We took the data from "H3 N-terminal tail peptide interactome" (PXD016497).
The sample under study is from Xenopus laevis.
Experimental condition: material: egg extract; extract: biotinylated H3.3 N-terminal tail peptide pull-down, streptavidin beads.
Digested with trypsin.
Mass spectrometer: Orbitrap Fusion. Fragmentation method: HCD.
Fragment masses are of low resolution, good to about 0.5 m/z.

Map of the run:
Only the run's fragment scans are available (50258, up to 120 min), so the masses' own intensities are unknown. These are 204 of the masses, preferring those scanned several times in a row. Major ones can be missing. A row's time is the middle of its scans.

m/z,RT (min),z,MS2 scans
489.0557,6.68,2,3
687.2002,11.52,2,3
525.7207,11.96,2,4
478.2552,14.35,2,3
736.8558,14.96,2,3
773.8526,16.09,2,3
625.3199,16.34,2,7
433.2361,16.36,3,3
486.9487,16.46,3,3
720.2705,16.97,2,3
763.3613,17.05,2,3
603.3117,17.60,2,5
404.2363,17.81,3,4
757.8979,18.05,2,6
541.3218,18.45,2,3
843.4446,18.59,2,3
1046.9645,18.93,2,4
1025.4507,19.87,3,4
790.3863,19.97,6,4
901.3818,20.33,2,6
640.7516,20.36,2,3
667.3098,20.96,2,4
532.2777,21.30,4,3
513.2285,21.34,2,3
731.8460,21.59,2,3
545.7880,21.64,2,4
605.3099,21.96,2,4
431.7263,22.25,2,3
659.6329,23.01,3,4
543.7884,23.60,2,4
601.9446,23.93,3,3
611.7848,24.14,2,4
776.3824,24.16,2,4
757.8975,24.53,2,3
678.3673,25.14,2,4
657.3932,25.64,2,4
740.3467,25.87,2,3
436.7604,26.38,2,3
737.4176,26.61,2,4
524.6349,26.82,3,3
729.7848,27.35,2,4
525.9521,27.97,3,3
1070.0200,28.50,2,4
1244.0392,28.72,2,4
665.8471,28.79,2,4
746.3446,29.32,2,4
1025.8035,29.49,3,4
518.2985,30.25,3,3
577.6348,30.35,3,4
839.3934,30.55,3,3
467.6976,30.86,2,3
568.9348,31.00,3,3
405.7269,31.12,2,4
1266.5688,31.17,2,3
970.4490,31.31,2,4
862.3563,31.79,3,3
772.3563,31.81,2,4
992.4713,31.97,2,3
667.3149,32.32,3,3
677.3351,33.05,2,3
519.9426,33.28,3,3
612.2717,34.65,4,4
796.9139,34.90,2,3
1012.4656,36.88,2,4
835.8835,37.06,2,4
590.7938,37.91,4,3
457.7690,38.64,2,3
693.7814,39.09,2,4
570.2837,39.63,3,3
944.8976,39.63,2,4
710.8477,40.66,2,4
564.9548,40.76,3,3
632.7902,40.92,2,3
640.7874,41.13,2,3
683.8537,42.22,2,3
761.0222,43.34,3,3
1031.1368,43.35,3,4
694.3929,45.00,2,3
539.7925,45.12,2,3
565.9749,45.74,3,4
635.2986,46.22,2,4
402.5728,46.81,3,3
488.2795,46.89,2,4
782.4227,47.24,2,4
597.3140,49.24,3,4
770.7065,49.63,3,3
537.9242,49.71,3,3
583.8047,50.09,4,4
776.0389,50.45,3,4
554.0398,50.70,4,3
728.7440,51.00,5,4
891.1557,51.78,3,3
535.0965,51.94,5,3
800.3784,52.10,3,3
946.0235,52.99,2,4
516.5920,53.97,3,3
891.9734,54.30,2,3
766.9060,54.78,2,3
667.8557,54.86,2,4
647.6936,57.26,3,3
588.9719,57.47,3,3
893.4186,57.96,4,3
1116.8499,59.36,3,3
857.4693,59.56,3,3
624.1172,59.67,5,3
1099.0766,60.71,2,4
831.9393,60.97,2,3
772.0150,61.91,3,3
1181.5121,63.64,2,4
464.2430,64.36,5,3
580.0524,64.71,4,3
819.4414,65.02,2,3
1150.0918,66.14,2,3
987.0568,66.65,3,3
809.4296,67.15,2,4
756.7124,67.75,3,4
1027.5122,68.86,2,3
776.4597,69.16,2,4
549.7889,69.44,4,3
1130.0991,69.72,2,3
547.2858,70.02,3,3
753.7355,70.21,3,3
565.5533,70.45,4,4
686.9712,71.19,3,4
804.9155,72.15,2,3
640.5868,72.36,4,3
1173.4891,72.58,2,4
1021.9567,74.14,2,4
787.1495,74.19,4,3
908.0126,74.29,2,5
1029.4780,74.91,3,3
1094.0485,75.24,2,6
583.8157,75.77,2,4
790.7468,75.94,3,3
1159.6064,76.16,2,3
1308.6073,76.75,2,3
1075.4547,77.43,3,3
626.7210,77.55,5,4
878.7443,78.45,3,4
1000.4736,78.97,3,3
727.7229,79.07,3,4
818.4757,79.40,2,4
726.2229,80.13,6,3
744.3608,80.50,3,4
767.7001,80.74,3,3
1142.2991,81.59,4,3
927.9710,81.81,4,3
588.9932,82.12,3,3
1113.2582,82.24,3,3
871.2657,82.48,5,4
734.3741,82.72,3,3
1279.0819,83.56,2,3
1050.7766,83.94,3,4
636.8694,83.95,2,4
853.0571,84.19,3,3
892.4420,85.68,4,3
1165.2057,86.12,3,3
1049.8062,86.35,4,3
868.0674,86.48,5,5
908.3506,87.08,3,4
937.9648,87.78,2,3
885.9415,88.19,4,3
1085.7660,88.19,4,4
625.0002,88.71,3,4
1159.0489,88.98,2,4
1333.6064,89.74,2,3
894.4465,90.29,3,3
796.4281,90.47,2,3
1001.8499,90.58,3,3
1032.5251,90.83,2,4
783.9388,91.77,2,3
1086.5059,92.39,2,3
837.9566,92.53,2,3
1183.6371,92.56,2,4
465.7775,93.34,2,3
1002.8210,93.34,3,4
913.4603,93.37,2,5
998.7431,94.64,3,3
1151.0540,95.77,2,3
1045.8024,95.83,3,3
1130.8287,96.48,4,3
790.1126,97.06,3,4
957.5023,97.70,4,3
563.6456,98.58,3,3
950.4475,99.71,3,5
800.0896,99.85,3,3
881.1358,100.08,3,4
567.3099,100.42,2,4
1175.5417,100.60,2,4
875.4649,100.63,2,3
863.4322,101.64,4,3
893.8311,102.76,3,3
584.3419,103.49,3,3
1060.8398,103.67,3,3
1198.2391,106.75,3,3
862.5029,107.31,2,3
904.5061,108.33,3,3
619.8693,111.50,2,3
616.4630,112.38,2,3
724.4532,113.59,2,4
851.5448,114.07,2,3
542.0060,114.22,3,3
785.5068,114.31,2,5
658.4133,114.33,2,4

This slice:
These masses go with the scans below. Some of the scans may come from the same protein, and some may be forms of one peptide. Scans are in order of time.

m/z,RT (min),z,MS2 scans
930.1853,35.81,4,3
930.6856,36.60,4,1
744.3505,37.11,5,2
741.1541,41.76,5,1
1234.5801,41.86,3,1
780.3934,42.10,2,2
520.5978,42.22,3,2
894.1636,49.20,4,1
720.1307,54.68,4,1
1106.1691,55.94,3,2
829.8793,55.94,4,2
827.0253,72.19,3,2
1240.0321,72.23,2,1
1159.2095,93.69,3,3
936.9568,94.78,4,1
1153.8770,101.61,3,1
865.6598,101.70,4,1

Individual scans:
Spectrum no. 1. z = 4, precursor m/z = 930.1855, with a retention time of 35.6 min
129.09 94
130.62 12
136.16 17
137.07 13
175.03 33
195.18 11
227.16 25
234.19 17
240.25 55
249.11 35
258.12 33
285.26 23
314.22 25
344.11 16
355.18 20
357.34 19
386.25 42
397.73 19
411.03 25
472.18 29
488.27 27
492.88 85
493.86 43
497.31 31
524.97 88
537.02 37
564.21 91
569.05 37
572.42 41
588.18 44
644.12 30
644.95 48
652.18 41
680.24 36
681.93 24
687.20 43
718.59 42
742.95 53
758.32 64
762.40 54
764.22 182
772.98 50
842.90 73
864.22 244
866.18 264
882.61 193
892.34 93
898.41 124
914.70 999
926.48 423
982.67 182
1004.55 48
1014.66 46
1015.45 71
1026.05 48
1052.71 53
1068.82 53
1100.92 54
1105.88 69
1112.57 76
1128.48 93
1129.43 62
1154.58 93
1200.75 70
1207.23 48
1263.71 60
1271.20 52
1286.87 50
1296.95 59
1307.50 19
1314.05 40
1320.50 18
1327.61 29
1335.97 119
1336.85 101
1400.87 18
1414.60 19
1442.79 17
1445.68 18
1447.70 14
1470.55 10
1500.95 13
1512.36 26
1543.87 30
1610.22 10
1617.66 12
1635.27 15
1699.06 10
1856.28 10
Labelled peaks:
175.03: y1+ +R
564.21: y6+
764.22: y8+ +SI
524.97: y10++ +HM[+15.9949]
982.67: y26+++
1154.58: y30+++
258.12: b2+ +KE
386.25: b3+ +K
644.12: b5+ +EE
1015.45: b8+ +EEL
1128.48: b9+ +L
1207.23: b20++
1271.20: b21++ +Q
1335.97: b22++ +E
497.31: b4-H2O+
864.22: y23+++ or b14++
1129.43: b9+ iso1
Proposed peptide: KEKEEEELLPESERPEMLSEQEHM[+15.9949]SISGSSAR - 95%

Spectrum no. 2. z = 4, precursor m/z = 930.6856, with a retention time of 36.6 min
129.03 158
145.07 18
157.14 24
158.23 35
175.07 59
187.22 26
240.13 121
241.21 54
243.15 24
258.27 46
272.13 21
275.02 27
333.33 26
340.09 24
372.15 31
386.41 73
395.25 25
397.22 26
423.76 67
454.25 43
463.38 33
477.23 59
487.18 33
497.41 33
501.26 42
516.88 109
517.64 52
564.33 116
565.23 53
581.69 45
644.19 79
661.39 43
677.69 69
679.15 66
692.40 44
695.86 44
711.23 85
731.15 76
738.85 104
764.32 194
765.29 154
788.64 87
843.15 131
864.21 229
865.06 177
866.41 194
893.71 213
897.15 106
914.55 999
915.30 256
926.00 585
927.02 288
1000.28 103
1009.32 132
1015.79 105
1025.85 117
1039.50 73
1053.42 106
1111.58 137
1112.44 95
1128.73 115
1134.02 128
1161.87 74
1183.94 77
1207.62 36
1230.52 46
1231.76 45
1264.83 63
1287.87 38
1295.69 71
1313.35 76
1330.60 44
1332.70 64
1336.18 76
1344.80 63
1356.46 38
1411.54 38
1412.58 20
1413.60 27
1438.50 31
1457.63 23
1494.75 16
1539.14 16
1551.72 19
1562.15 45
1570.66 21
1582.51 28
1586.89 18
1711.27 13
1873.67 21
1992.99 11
Labelled peaks:
175.07: y1+ +R
333.33: y3+ +SA
477.23: y5+ +GS
564.33: y6+ +S
764.32: y8+ +SI
516.88: y10++ +HM
1295.69: y23++
1025.85: y27+++
258.27: b2+ +KE
386.41: b3+ +K
1128.73: b9+
1570.66: b13+
738.85: b18+++
157.14: y1-H2O+
240.13: b2-H2O+
497.41: b4-H2O+
1207.62: b10-H2O+
864.21: b14++ or y23+++
1111.58: b9-NH3+ or y29+++
926.00: prec-H2O++++
565.23: y6+ iso1
Proposed peptide: KEKEEEELLPESERPEM[+15.9949]LSEQEHMSISGSSAR via the M+2 peak - 80%; alternatively KEKEEEELLPESERPEM[+15.9949]LSEQ[+0.9840]EHMSISGSSAR via the M+1 peak - 10%
Either deamidation, or the instrument picked a heavier isotope.

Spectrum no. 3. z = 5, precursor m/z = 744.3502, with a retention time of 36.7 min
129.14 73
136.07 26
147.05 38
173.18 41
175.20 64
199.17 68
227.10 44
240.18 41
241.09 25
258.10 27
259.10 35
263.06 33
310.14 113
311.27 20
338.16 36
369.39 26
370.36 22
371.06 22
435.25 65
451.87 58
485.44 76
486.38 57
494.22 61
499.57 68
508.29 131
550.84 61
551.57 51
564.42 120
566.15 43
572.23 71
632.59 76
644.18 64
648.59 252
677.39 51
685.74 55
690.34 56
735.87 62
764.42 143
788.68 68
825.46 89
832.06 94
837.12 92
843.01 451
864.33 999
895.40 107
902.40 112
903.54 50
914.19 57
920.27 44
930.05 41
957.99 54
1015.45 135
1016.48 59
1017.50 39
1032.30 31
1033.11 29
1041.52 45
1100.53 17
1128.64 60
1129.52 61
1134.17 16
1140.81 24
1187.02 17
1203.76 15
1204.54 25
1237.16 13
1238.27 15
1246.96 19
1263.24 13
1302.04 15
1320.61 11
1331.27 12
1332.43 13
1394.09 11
The same neutral mass as scan 1, in a different charge state. A modification may sit on another residue here, which would move the fragments between the two sites. Shared peaks include scan 1's b2+, b5+, b8+, b9+, y1+, y6+ and y8+.
Labelled peaks:
175.20: y1+ +R
564.42: y6+
677.39: y7+ +I
764.42: y8+ +S
895.40: y9+ +M
832.06: y22+++
258.10: b2+ +KE
644.18: b5+ +KEE
902.40: b7+ +EE
451.87: b7++
1015.45: b8+ +L
508.29: b8++
1128.64: b9+ +L
240.18: b2-H2O+
1041.52: b17-H2O++
864.33: y23+++ or b14++
903.54: b7+ iso1
1016.48: b8+ iso1
Proposed peptide: KEKEEEELLPESERPEM[+15.9949]LSEQEHMSISGSSAR - 95%

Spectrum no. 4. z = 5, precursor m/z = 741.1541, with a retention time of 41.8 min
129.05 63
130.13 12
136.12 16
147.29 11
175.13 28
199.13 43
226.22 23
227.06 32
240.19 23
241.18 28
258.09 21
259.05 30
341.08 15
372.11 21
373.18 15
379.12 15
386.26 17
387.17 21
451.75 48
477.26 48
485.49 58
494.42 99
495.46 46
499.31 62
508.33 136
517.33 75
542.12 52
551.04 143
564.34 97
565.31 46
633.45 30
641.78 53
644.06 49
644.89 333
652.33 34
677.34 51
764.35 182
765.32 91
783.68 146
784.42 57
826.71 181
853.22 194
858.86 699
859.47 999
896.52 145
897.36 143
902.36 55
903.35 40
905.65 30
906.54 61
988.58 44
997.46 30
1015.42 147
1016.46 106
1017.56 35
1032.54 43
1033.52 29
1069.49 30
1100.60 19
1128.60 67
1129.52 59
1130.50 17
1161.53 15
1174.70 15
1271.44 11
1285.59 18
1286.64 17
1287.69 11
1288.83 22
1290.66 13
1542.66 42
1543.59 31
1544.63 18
Compared with scan 1, the neutral mass is about 15.98 Da lighter. The peaks in common include that scan's b2+, b3+, b8+, b9+, y1+, y6+ and y8+.
Labelled peaks:
175.13: y1+ +R
477.26: y5+
564.34: y6+ +S
677.34: y7+ +I
764.35: y8+ +S
1032.54: y10+ +HM
1161.53: y11+ +E
988.58: y18++
783.68: y21+++ +SER
826.71: y22+++ +E
858.86: y23+++ +P
896.52: y24+++ +L
258.09: b2+ +KE
386.26: b3+ +K
387.17: b6++ +EEE
902.36: b7+ +E
451.75: b7++
1015.42: b8+ +L
508.33: b8++
1128.60: b9+ +L
240.19: b2-H2O+
241.18: b2-NH3+
997.46: b8-H2O+
565.31: y6+ iso1
765.32: y8+ iso1
903.35: b7+ iso1
1016.46: b8+ iso1
1129.52: b9+ iso1
Proposed peptide: KEKEEEELLPESERPEMLSEQEHMSISGSSAR - 99%

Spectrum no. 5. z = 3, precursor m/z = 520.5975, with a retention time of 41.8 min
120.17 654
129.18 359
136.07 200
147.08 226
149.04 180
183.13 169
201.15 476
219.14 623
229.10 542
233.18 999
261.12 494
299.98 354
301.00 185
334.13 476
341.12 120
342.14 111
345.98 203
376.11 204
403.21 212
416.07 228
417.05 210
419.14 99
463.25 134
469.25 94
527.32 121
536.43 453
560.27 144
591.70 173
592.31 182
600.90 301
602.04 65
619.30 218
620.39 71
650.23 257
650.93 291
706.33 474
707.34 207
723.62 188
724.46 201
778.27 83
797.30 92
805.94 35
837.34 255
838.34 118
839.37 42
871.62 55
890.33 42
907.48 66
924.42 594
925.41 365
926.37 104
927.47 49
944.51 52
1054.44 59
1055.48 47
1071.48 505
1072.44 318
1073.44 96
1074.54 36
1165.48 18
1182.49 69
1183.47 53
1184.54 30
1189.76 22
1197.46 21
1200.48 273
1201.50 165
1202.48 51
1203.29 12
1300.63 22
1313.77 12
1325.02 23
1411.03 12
Labelled peaks:
147.08: y1+ +K
403.21: y3+ +KQ
619.30: y5+ +SE
706.33: y6+ +S
837.34: y7+ +M
419.14: y7++
924.42: y8+ +S
1071.48: y9+ +F
536.43: y9++
1200.48: y10+ +E
600.90: y10++
650.23: y11++ +V
723.62: y12++ +F
261.12: b2+ +IF
907.48: y8-NH3+
1054.44: y9-NH3+
527.32: y9-H2O++
1182.49: y10-H2O+
591.70: y10-H2O++
233.18: a2+
120.17: immonium F
620.39: y5+ iso1
838.34: y7+ iso1
925.41: y8+ iso1
1055.48: y9-NH3+ iso1
1072.44: y9+ iso1
1201.50: y10+ iso1
Proposed peptide: IFVEFSMSSEKQK - 99%

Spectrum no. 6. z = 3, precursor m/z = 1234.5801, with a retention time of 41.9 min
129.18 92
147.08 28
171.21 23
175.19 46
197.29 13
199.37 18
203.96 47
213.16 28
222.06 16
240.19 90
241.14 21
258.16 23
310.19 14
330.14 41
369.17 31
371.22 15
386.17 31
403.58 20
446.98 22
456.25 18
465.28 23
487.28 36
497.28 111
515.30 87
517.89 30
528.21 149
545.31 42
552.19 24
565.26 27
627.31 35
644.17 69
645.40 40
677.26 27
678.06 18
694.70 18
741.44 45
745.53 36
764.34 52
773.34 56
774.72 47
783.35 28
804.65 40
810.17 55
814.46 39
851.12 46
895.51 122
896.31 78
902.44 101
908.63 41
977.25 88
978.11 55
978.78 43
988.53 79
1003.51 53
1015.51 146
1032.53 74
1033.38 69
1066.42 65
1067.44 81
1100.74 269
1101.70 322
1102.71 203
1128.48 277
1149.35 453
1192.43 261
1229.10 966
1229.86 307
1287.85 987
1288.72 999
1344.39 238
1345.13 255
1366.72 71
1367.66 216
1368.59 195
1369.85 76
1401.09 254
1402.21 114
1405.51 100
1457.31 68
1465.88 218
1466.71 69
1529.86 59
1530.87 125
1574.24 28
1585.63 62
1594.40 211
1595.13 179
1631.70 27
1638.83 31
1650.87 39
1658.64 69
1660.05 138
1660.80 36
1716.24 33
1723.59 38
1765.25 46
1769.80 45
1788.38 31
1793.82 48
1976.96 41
The same neutral mass as scan 4, at another charge and at about the same time. The peaks in common include that scan's b7+, b8+, b9+, y1+, y7+, y8+, y10+ and y18++.
Labelled peaks:
175.19: y1+ +R
677.26: y7+
764.34: y8+ +S
895.51: y9+ +M
1032.53: y10+ +H
988.53: y18++
1066.42: y19++ +R
1287.85: y23++
1344.39: y24++ +L
1401.09: y25++ +L
1529.86: y27++ +EE
1594.40: y28++ +E
1149.35: y30+++ +KE
258.16: b2+ +KE
386.17: b3+ +K
515.30: b4+ +E
644.17: b5+ +E
773.34: b6+ +E
902.44: b7+ +E
1015.51: b8+ +L
1128.48: b9+ +L
240.19: b2-H2O+
369.17: b3-NH3+
497.28: b4-H2O+
487.28: a4+
977.25: b16++ or y26+++
896.31: y9+ iso1
Proposed peptide: KEKEEEELLPESERPEMLSEQEHMSISGSSAR - 99%

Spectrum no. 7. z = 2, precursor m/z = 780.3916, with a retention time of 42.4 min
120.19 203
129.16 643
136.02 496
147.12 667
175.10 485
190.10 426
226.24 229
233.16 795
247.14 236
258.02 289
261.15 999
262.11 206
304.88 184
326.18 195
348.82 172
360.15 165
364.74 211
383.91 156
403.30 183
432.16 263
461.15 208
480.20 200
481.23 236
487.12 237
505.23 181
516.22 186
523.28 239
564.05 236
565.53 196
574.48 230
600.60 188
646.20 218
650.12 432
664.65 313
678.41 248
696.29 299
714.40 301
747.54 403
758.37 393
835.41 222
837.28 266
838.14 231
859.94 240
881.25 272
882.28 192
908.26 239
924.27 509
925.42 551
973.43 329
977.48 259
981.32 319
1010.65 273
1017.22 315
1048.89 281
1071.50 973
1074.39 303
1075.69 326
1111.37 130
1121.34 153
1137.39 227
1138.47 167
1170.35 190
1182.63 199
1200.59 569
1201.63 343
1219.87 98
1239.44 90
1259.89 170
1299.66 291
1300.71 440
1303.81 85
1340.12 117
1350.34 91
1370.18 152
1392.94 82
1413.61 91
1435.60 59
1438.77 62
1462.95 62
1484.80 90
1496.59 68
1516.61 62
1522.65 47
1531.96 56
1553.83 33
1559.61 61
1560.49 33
Same neutral mass as scan 5, at another charge. Shared peaks include that scan's b2+, y1+, y3+, y7+, y8+, y9+, y10+ and y11++.
Labelled peaks:
147.12: y1+ +K
403.30: y3+ +KQ
837.28: y7+
924.27: y8+ +S
1071.50: y9+ +F
1200.59: y10+ +E
1299.66: y11+ +V
650.12: y11++
261.15: b2+ +IF
360.15: b3+ +V
1413.61: b12+
129.16: y1-H2O+
233.16: a2+
120.19: immonium F
1201.63: y10+ iso1
Proposed peptide: IFVEFSMSSEKQK - 99%

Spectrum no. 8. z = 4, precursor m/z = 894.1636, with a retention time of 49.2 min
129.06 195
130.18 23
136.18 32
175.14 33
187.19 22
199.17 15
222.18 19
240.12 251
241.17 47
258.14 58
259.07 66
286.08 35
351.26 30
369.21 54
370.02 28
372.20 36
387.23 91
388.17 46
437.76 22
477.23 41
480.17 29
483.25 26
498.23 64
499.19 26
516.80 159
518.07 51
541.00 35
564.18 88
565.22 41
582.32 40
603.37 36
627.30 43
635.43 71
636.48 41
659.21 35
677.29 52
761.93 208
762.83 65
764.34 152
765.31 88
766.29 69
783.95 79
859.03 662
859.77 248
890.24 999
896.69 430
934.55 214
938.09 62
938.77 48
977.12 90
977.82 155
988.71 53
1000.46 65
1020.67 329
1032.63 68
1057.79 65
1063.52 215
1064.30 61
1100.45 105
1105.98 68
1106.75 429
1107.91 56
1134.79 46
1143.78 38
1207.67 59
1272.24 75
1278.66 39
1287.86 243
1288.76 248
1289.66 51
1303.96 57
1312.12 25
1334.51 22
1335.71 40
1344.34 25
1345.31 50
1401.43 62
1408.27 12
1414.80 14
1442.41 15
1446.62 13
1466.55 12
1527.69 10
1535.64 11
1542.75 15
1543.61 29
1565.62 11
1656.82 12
Compared with scan 6, the neutral mass is about 128.09 Da lighter. Shared peaks include that scan's y1+, y7+, y8+, y10+, y18++, y23++ and y24++. Shifted by that mass: that scan's b3+ to 258.14 (b2+ here), b4+ to 387.23 (b3+ here), b9+ to 1000.46 (b8+ here).
Labelled peaks:
175.14: y1+ +R
477.23: y5+
564.18: y6+ +S
677.29: y7+ +I
764.34: y8+ +S
1032.63: y10+ +HM
516.80: y10++
988.71: y18++
1287.86: y23++
859.03: y23+++
1344.34: y24++ +L
896.69: y24+++
934.55: y25+++ +L
977.12: y26+++ +E
1063.52: y28+++ +EE
258.14: b2+ +EK
387.23: b3+ +E
1000.46: b8+
240.12: b2-H2O+
369.21: b3-H2O+
498.23: b4-H2O+
565.22: y6+ iso1
765.31: y8+ iso1
Proposed peptide: EKEEEELLPESERPEMLSEQEHMSISGSSAR - 98%

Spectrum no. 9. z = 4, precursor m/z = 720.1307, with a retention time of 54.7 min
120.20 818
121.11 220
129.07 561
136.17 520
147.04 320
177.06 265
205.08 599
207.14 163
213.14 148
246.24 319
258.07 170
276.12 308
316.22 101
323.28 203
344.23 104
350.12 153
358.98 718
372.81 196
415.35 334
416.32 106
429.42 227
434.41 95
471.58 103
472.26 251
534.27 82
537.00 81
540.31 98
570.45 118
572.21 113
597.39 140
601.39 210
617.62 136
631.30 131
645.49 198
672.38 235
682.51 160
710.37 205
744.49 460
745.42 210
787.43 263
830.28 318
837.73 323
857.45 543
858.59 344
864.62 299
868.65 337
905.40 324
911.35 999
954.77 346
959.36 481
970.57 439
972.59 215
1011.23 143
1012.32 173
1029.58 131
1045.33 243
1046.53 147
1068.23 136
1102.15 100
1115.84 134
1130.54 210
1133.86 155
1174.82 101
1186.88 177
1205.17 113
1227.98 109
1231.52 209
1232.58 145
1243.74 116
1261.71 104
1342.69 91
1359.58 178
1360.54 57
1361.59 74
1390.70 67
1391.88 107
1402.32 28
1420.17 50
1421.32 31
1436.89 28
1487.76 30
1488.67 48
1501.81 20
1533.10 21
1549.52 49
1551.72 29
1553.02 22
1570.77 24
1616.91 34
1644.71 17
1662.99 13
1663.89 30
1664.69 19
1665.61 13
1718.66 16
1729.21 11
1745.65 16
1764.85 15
Labelled peaks:
147.04: y1+ +K
246.24: y2+ +V
472.26: y4+ +II
601.39: y5+ +E
672.38: y6+ +A
787.43: y7+ +D
1231.52: y11+
1359.58: y12+ +Q
1487.76: y13+ +K
1616.91: y14+ +E
954.77: y16++ +YQ
1011.23: y17++ +I
205.08: b2+ +FG
276.12: b3+ +A
323.28: b6++ +VNR
372.81: b7++ +V
857.45: b8+ +I
429.42: b8++
970.57: b9+ +I
1261.71: b11+ +YQ
631.30: b11++
1390.70: b12+ +E
911.35: b24+++
129.07: y1-H2O+
258.07: b3-H2O+
1501.81: b13-NH3+
972.59: b17-H2O++
177.06: a2+
744.49: y13++ or b7+
1130.54: b20-NH3++ or b20-H2O++
120.20: immonium F
136.17: immonium Y
858.59: b8+ iso1
1232.58: y11+ iso1
1360.54: y12+ iso1
Proposed peptide: FGAVNRVIIYQEKQGEEEDAEIIVK - 99%

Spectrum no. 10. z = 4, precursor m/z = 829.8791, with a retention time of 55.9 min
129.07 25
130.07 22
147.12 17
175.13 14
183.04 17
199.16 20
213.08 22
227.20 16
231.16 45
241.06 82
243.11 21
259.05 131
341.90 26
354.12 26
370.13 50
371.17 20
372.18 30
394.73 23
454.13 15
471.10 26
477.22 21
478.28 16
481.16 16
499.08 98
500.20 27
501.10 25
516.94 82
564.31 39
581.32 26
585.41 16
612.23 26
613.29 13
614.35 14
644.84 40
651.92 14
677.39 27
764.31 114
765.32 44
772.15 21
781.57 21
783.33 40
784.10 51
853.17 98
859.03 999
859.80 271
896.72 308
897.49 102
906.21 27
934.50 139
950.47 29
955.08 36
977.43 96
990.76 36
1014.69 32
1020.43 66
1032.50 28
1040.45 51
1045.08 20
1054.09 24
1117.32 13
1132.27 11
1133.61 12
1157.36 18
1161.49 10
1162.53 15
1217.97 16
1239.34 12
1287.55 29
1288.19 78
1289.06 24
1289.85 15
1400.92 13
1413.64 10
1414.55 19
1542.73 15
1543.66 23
Against scan 8, the neutral mass is about 257.14 Da lighter. Recurring here: that scan's y7+, y8+, y10+, y23++, y23+++, y24+++, y25+++ and y26+++.
Labelled peaks:
477.22: y5+
564.31: y6+ +S
677.39: y7+ +I
764.31: y8+ +S
1032.50: y10+ +HM
581.32: y11++ +E
1287.55: y23++
859.03: y23+++
896.72: y24+++ +L
934.50: y25+++ +L
977.43: y26+++ +E
259.05: b2+ +EE
241.06: b2-H2O+
370.13: b3-H2O+
499.08: b4-H2O+
612.23: b5-H2O+
231.16: a2+
516.94: y10++ or b4+
853.17: y23-NH3+++ or y23-H2O+++
500.20: b4-H2O+ iso1
613.29: b5-H2O+ iso1
765.32: y8+ iso1
Proposed peptide: EEEELLPESERPEMLSEQEHMSISGSSAR - 99%

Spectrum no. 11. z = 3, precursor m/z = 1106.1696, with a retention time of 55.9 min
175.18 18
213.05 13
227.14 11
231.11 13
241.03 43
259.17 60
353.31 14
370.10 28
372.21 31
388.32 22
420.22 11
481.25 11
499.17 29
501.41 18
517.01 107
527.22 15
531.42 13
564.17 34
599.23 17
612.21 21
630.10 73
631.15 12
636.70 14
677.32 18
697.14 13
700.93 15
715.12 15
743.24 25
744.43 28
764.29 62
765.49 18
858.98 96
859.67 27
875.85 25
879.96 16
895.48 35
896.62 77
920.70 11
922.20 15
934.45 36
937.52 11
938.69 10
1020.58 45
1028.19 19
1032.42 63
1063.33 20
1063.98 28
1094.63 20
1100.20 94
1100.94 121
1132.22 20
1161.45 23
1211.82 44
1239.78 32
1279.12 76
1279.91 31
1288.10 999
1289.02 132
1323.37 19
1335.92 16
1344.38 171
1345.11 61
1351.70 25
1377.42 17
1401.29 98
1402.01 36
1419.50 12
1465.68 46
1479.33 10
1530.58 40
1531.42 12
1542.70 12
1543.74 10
Same neutral mass as scan 10, in a different charge state and at about the same time. Shared peaks include that scan's y6+, y8+, y10+, y23+++ and y24+++.
Labelled peaks:
564.17: y6+
764.29: y8+ +SI
895.48: y9+ +M
1032.42: y10+ +H
1161.45: y11+ +E
858.98: y23+++
1344.38: y24++ +L
896.62: y24+++
517.01: b4+
630.10: b5+ +L
743.24: b6+ +L
1211.82: b20++
744.43: y14-H2O++
241.03: b2-H2O+
370.10: b3-H2O+
499.17: b4-H2O+
612.21: b5-H2O+
1100.20: prec-H2O+++
631.15: b5+ iso1
765.49: y8+ iso1
Proposed peptide: EEEELLPESERPEMLSEQEHMSISGSSAR - 99%

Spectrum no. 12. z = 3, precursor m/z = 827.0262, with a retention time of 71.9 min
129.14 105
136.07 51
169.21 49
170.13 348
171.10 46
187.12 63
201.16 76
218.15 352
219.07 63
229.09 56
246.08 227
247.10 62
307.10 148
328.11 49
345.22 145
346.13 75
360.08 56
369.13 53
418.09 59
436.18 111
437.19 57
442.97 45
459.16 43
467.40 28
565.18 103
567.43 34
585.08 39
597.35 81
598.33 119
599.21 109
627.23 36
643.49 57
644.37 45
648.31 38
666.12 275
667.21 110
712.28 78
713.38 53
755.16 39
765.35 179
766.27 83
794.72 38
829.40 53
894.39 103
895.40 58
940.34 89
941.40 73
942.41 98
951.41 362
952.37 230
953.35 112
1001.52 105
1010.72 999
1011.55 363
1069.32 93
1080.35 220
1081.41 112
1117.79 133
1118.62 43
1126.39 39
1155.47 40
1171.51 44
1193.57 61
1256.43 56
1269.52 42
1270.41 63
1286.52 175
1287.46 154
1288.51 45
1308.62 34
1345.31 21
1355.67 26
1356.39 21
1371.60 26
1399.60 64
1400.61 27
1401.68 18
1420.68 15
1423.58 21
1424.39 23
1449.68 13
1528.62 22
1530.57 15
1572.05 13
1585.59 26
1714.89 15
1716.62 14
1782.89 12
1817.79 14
Labelled peaks:
307.10: y3+ +CGK
436.18: y4+ +E
565.18: y5+ +E
666.12: y6+ +T
765.35: y7+ +V
894.39: y8+ +E
951.41: y9+ +G
1080.35: y10+ +E
1193.57: y11+ +L
597.35: y11++
1308.62: y12+ +D
1423.58: y13+ +D
1010.72: y18++
1117.79: y20++ +VD
246.08: b2+ +NM
345.22: b3+ +V
1171.51: b10+
1286.52: b11+ +D
1399.60: b12+ +L
1528.62: b13+ +E
1585.59: b14+ +G
129.14: y1-H2O+
187.12: y2-NH3+
418.09: y4-H2O+
648.31: y6-H2O+
1001.52: y18-H2O++
229.09: b2-NH3+
328.11: b3-NH3+
1269.52: b11-NH3+
218.15: a2+
667.21: y6+ iso1
766.27: y7+ iso1
895.40: y8+ iso1
952.37: y9+ iso1
1081.41: y10+ iso1
1287.46: b11+ iso1
1400.61: b12+ iso1
1424.39: y13+ iso1
Proposed peptide: NMVDPRDIDDDLEGEVTEECGK - 99%

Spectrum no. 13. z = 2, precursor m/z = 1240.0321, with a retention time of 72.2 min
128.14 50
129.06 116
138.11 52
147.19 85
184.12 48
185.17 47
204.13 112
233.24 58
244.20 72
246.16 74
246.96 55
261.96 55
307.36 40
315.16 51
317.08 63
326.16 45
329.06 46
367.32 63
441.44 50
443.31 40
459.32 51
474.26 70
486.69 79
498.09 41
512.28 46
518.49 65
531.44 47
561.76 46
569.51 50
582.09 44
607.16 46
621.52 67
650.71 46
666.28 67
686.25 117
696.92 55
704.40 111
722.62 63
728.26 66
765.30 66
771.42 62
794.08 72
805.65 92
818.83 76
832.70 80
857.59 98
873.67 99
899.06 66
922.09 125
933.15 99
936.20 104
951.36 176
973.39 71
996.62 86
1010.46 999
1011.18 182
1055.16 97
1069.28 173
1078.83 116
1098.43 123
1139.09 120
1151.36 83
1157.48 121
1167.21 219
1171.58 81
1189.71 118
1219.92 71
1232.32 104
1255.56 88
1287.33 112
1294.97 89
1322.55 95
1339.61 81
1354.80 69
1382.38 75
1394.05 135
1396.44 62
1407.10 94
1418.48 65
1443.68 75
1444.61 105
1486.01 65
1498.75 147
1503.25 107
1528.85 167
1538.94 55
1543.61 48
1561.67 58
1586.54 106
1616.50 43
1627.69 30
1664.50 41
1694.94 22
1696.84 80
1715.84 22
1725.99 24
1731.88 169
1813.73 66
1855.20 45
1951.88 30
Same neutral mass as scan 12, at another charge and at about the same time. Shared peaks include scan 12's b2+, b10+, b13+, y3+, y6+, y7+, y9+ and y18++.
Labelled peaks:
147.19: y1+ +K
204.13: y2+ +G
307.36: y3+ +C
666.28: y6+ +TEE
765.30: y7+ +V
951.36: y9+ +GE
1010.46: y18++
246.16: b2+ +NM
1171.58: b10+
1528.85: b13+ +DLE
1813.73: b16+ +GEV
1167.21: b21++
129.06: y1-H2O+
443.31: b4-NH3+
1696.84: b15-H2O+
317.08: a3+
Proposed peptide: NMVDPRDIDDDLEGEVTEECGK - 90%

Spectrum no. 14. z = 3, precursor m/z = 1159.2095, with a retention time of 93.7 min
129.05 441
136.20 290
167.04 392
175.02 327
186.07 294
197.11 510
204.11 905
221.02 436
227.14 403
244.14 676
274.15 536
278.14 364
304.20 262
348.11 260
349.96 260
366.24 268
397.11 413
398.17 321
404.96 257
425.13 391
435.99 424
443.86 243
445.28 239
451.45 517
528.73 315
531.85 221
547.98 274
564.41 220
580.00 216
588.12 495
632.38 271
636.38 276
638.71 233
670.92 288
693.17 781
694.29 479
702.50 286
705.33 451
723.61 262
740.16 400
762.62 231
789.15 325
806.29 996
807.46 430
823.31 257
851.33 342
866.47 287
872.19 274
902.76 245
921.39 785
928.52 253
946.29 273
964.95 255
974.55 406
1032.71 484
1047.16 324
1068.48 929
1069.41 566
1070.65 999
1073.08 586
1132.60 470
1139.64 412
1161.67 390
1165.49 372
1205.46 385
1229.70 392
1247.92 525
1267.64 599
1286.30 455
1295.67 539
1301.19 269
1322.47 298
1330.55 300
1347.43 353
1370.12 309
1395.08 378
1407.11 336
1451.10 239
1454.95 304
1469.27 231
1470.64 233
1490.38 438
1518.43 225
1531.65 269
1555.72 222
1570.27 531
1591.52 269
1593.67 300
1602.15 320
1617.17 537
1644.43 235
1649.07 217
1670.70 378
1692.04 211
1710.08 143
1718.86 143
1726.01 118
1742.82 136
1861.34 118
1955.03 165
Labelled peaks:
175.02: y1+ +R
636.38: y5+
693.17: y6+ +G
806.29: y7+ +L
921.39: y8+ +D
1068.48: y9+ +F
1295.67: y11+ +NL
1710.08: y30++
221.02: b2+ +GY
278.14: b3+ +G
425.13: b4+ +F
723.61: b13++
964.95: b18-H2O++
136.20: immonium Y
807.46: y7+ iso1
1069.41: y9+ iso1
Proposed peptide: GYGFIEYDKAQSSQDAVSSM[+15.9949]NLFDLGGQYLR - 99%

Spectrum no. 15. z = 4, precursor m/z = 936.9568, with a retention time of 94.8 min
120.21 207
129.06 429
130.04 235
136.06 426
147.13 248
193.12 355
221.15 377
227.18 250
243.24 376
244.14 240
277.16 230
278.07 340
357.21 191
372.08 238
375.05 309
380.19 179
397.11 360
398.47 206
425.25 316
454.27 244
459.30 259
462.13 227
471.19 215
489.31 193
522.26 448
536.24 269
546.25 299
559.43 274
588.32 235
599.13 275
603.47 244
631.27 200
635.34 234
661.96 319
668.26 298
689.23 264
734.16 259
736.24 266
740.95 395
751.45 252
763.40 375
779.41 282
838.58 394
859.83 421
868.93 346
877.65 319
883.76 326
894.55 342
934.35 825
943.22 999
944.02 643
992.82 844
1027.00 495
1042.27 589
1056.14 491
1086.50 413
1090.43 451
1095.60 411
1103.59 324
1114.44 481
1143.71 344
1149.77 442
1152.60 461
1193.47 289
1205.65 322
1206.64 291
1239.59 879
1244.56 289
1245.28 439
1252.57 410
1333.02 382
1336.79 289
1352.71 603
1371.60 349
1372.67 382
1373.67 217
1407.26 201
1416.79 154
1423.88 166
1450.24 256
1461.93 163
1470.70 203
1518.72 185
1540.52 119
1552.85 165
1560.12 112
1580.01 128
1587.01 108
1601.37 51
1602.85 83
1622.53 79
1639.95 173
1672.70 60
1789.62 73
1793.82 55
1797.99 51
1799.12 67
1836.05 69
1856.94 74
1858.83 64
Labelled peaks:
147.13: y1+ +K
459.30: y4+ +RVG
489.31: y9++
1090.43: y10+ +L
1205.65: y11+ +D
603.47: y11++
1352.71: y12+ +F
1580.01: y14+ +NL
1797.99: y16+ +SM
943.22: y17++ +S
992.82: y18++ +V
1149.77: y21++ +QDA
1193.47: y22++ +S
221.15: b2+ +GY
278.07: b3+ +G
425.25: b4+ +F
1587.01: b29++
1799.12: b33++
129.06: y1-H2O+
1672.70: b15-NH3+
193.12: a2+
1244.56: a11+
120.21: immonium F
136.06: immonium Y
1206.64: y11+ iso1
Proposed peptide: GYGFIEYDKAQSSQDAVSSMNLFDLGGQYLRVGK via the M+1 peak - 98%

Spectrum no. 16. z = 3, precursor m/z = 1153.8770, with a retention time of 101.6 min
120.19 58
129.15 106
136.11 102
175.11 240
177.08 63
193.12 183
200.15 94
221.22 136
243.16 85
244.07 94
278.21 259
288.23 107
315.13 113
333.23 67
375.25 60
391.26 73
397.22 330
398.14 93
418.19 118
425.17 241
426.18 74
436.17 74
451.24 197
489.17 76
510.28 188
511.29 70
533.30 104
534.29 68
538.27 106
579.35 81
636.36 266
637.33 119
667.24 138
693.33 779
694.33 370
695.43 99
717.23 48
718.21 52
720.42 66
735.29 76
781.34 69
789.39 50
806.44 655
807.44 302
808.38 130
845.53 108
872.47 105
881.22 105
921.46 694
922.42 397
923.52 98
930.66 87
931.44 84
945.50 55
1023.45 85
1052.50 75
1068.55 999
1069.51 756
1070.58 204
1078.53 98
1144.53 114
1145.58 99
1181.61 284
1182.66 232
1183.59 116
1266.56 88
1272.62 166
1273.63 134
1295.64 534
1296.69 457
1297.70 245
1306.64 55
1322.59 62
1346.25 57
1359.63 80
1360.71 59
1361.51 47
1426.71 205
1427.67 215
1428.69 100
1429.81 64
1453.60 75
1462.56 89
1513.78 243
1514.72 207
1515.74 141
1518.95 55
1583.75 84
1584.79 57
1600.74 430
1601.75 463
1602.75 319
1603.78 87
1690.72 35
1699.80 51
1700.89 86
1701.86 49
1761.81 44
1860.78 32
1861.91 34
Relative to scan 14, the neutral mass is about 16.00 Da lighter. Recurring here: scan 14's b4+, y1+, y5+, y6+, y7+, y8+, y9+ and y11+.
Labelled peaks:
175.11: y1+ +R
288.23: y2+ +L
451.24: y3+ +Y
579.35: y4+ +Q
636.36: y5+ +G
693.33: y6+ +G
806.44: y7+ +L
921.46: y8+ +D
1068.55: y9+ +F
1181.61: y10+ +L
1295.64: y11+ +N
1426.71: y12+ +M
1513.78: y13+ +S
1600.74: y14+ +S
1699.80: y15+ +V
221.22: b2+ +GY
278.21: b3+ +G
425.17: b4+ +F
538.27: b5+ +I
667.24: b6+ +E
945.50: b8+ +YD
1144.53: b10+ +KA
1272.62: b11+ +Q
1359.63: b12+ +S
845.53: b15++ +SQD
881.22: b16++ +A
930.66: b17++ +V
789.39: y7-NH3+
1583.75: y14-NH3+
1306.64: y24-H2O++
193.12: a2+
397.22: a4+
510.28: a5+
120.19: immonium F
136.11: immonium Y
426.18: b4+ iso1
637.33: y5+ iso1
694.33: y6+ iso1
807.44: y7+ iso1
922.42: y8+ iso1
1069.51: y9+ iso1
1145.58: b10+ iso1
1182.66: y10+ iso1
1273.63: b11+ iso1
1296.69: y11+ iso1
1360.71: b12+ iso1
1427.67: y12+ iso1
1514.72: y13+ iso1
1584.79: y14-NH3+ iso1
1601.75: y14+ iso1
Proposed peptide: GYGFIEYDKAQSSQDAVSSMNLFDLGGQYLR - 99%

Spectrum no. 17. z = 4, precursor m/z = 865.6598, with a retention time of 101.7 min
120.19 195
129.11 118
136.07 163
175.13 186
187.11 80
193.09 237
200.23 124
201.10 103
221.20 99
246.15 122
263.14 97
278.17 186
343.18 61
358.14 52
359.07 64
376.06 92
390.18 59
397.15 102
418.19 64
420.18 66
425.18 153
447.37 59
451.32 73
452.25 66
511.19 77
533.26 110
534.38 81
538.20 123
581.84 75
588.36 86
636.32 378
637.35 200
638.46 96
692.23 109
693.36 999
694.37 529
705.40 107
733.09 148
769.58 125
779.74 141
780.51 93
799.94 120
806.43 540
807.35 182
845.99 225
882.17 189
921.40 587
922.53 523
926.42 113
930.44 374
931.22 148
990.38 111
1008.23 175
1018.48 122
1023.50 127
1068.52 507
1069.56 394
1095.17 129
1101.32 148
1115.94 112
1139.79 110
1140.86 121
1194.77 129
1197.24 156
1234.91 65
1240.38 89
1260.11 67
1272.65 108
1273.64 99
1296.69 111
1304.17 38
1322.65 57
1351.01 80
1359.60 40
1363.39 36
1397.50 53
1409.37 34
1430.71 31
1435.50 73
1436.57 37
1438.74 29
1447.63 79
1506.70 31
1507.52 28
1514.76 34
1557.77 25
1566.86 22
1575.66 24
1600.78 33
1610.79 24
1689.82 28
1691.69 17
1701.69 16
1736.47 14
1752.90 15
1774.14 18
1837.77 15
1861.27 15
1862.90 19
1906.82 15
The same neutral mass as scan 16, at another charge and at about the same time. Recurring here: scan 16's y1+, y3+, y5+, y6+, y7+, y8+, y9+ and y14+.
Labelled peaks:
175.13: y1+ +R
451.32: y3+ +YL
636.32: y5+ +GQ
693.36: y6+ +G
806.43: y7+ +L
921.40: y8+ +D
1068.52: y9+ +F
1600.78: y14+
221.20: b2+ +GY
278.17: b3+ +G
425.18: b4+ +F
538.20: b5+ +I
1272.65: b11+
1359.60: b12+ +S
1689.82: b15+ +SQD
930.44: b17++ +AV
1139.79: b21++
1557.77: b14-NH3+
193.09: a2+
397.15: a4+
120.19: immonium F
136.07: immonium Y
637.35: y5+ iso1
694.37: y6+ iso1
807.35: y7+ iso1
1069.56: y9+ iso1
1273.64: b11+ iso1
Proposed peptide: GYGFIEYDKAQSSQDAVSSMNLFDLGGQYLR - 99%

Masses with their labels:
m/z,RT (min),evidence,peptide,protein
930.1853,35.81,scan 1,KEKEEEELLPESERPEMLSEQEHM[+15.9949]SISGSSAR,puf60.L
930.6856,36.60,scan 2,KEKEEEELLPESERPEM[+15.9949]LSEQEHMSISGSSAR via the M+2 peak (uncertain),puf60.L
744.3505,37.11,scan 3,KEKEEEELLPESERPEM[+15.9949]LSEQEHMSISGSSAR,puf60.L
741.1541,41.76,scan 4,KEKEEEELLPESERPEMLSEQEHMSISGSSAR,puf60.L
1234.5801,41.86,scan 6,KEKEEEELLPESERPEMLSEQEHMSISGSSAR,puf60.L
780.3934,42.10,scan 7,IFVEFSMSSEKQK,puf60.L
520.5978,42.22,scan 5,IFVEFSMSSEKQK,puf60.L
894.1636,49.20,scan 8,EKEEEELLPESERPEMLSEQEHMSISGSSAR,puf60.L
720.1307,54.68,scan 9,FGAVNRVIIYQEKQGEEEDAEIIVK,puf60.L
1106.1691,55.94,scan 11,EEEELLPESERPEMLSEQEHMSISGSSAR,puf60.L
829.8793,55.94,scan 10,EEEELLPESERPEMLSEQEHMSISGSSAR,puf60.L
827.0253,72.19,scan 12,NMVDPRDIDDDLEGEVTEECGK,puf60.L
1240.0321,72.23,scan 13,NMVDPRDIDDDLEGEVTEECGK,puf60.L
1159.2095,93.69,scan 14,GYGFIEYDKAQSSQDAVSSM[+15.9949]NLFDLGGQYLR,puf60.L
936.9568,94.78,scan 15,GYGFIEYDKAQSSQDAVSSMNLFDLGGQYLRVGK via the M+1 peak,puf60.L
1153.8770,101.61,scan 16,GYGFIEYDKAQSSQDAVSSMNLFDLGGQYLR,puf60.L
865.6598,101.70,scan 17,GYGFIEYDKAQSSQDAVSSMNLFDLGGQYLR,puf60.L

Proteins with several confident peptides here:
- Scans 1, 2, 3, 4, 5, 6, 7, 8, 9, 10, 11, 12, 13, 14, 15, 16 and 17: 8 peptides of Poly(U)-binding-splicing factor PUF60 isoform X1 (puf60.L, A0A8J0VKP7). These scans cover residues 238-271, 387-418 and 438-497 of its 529 residues.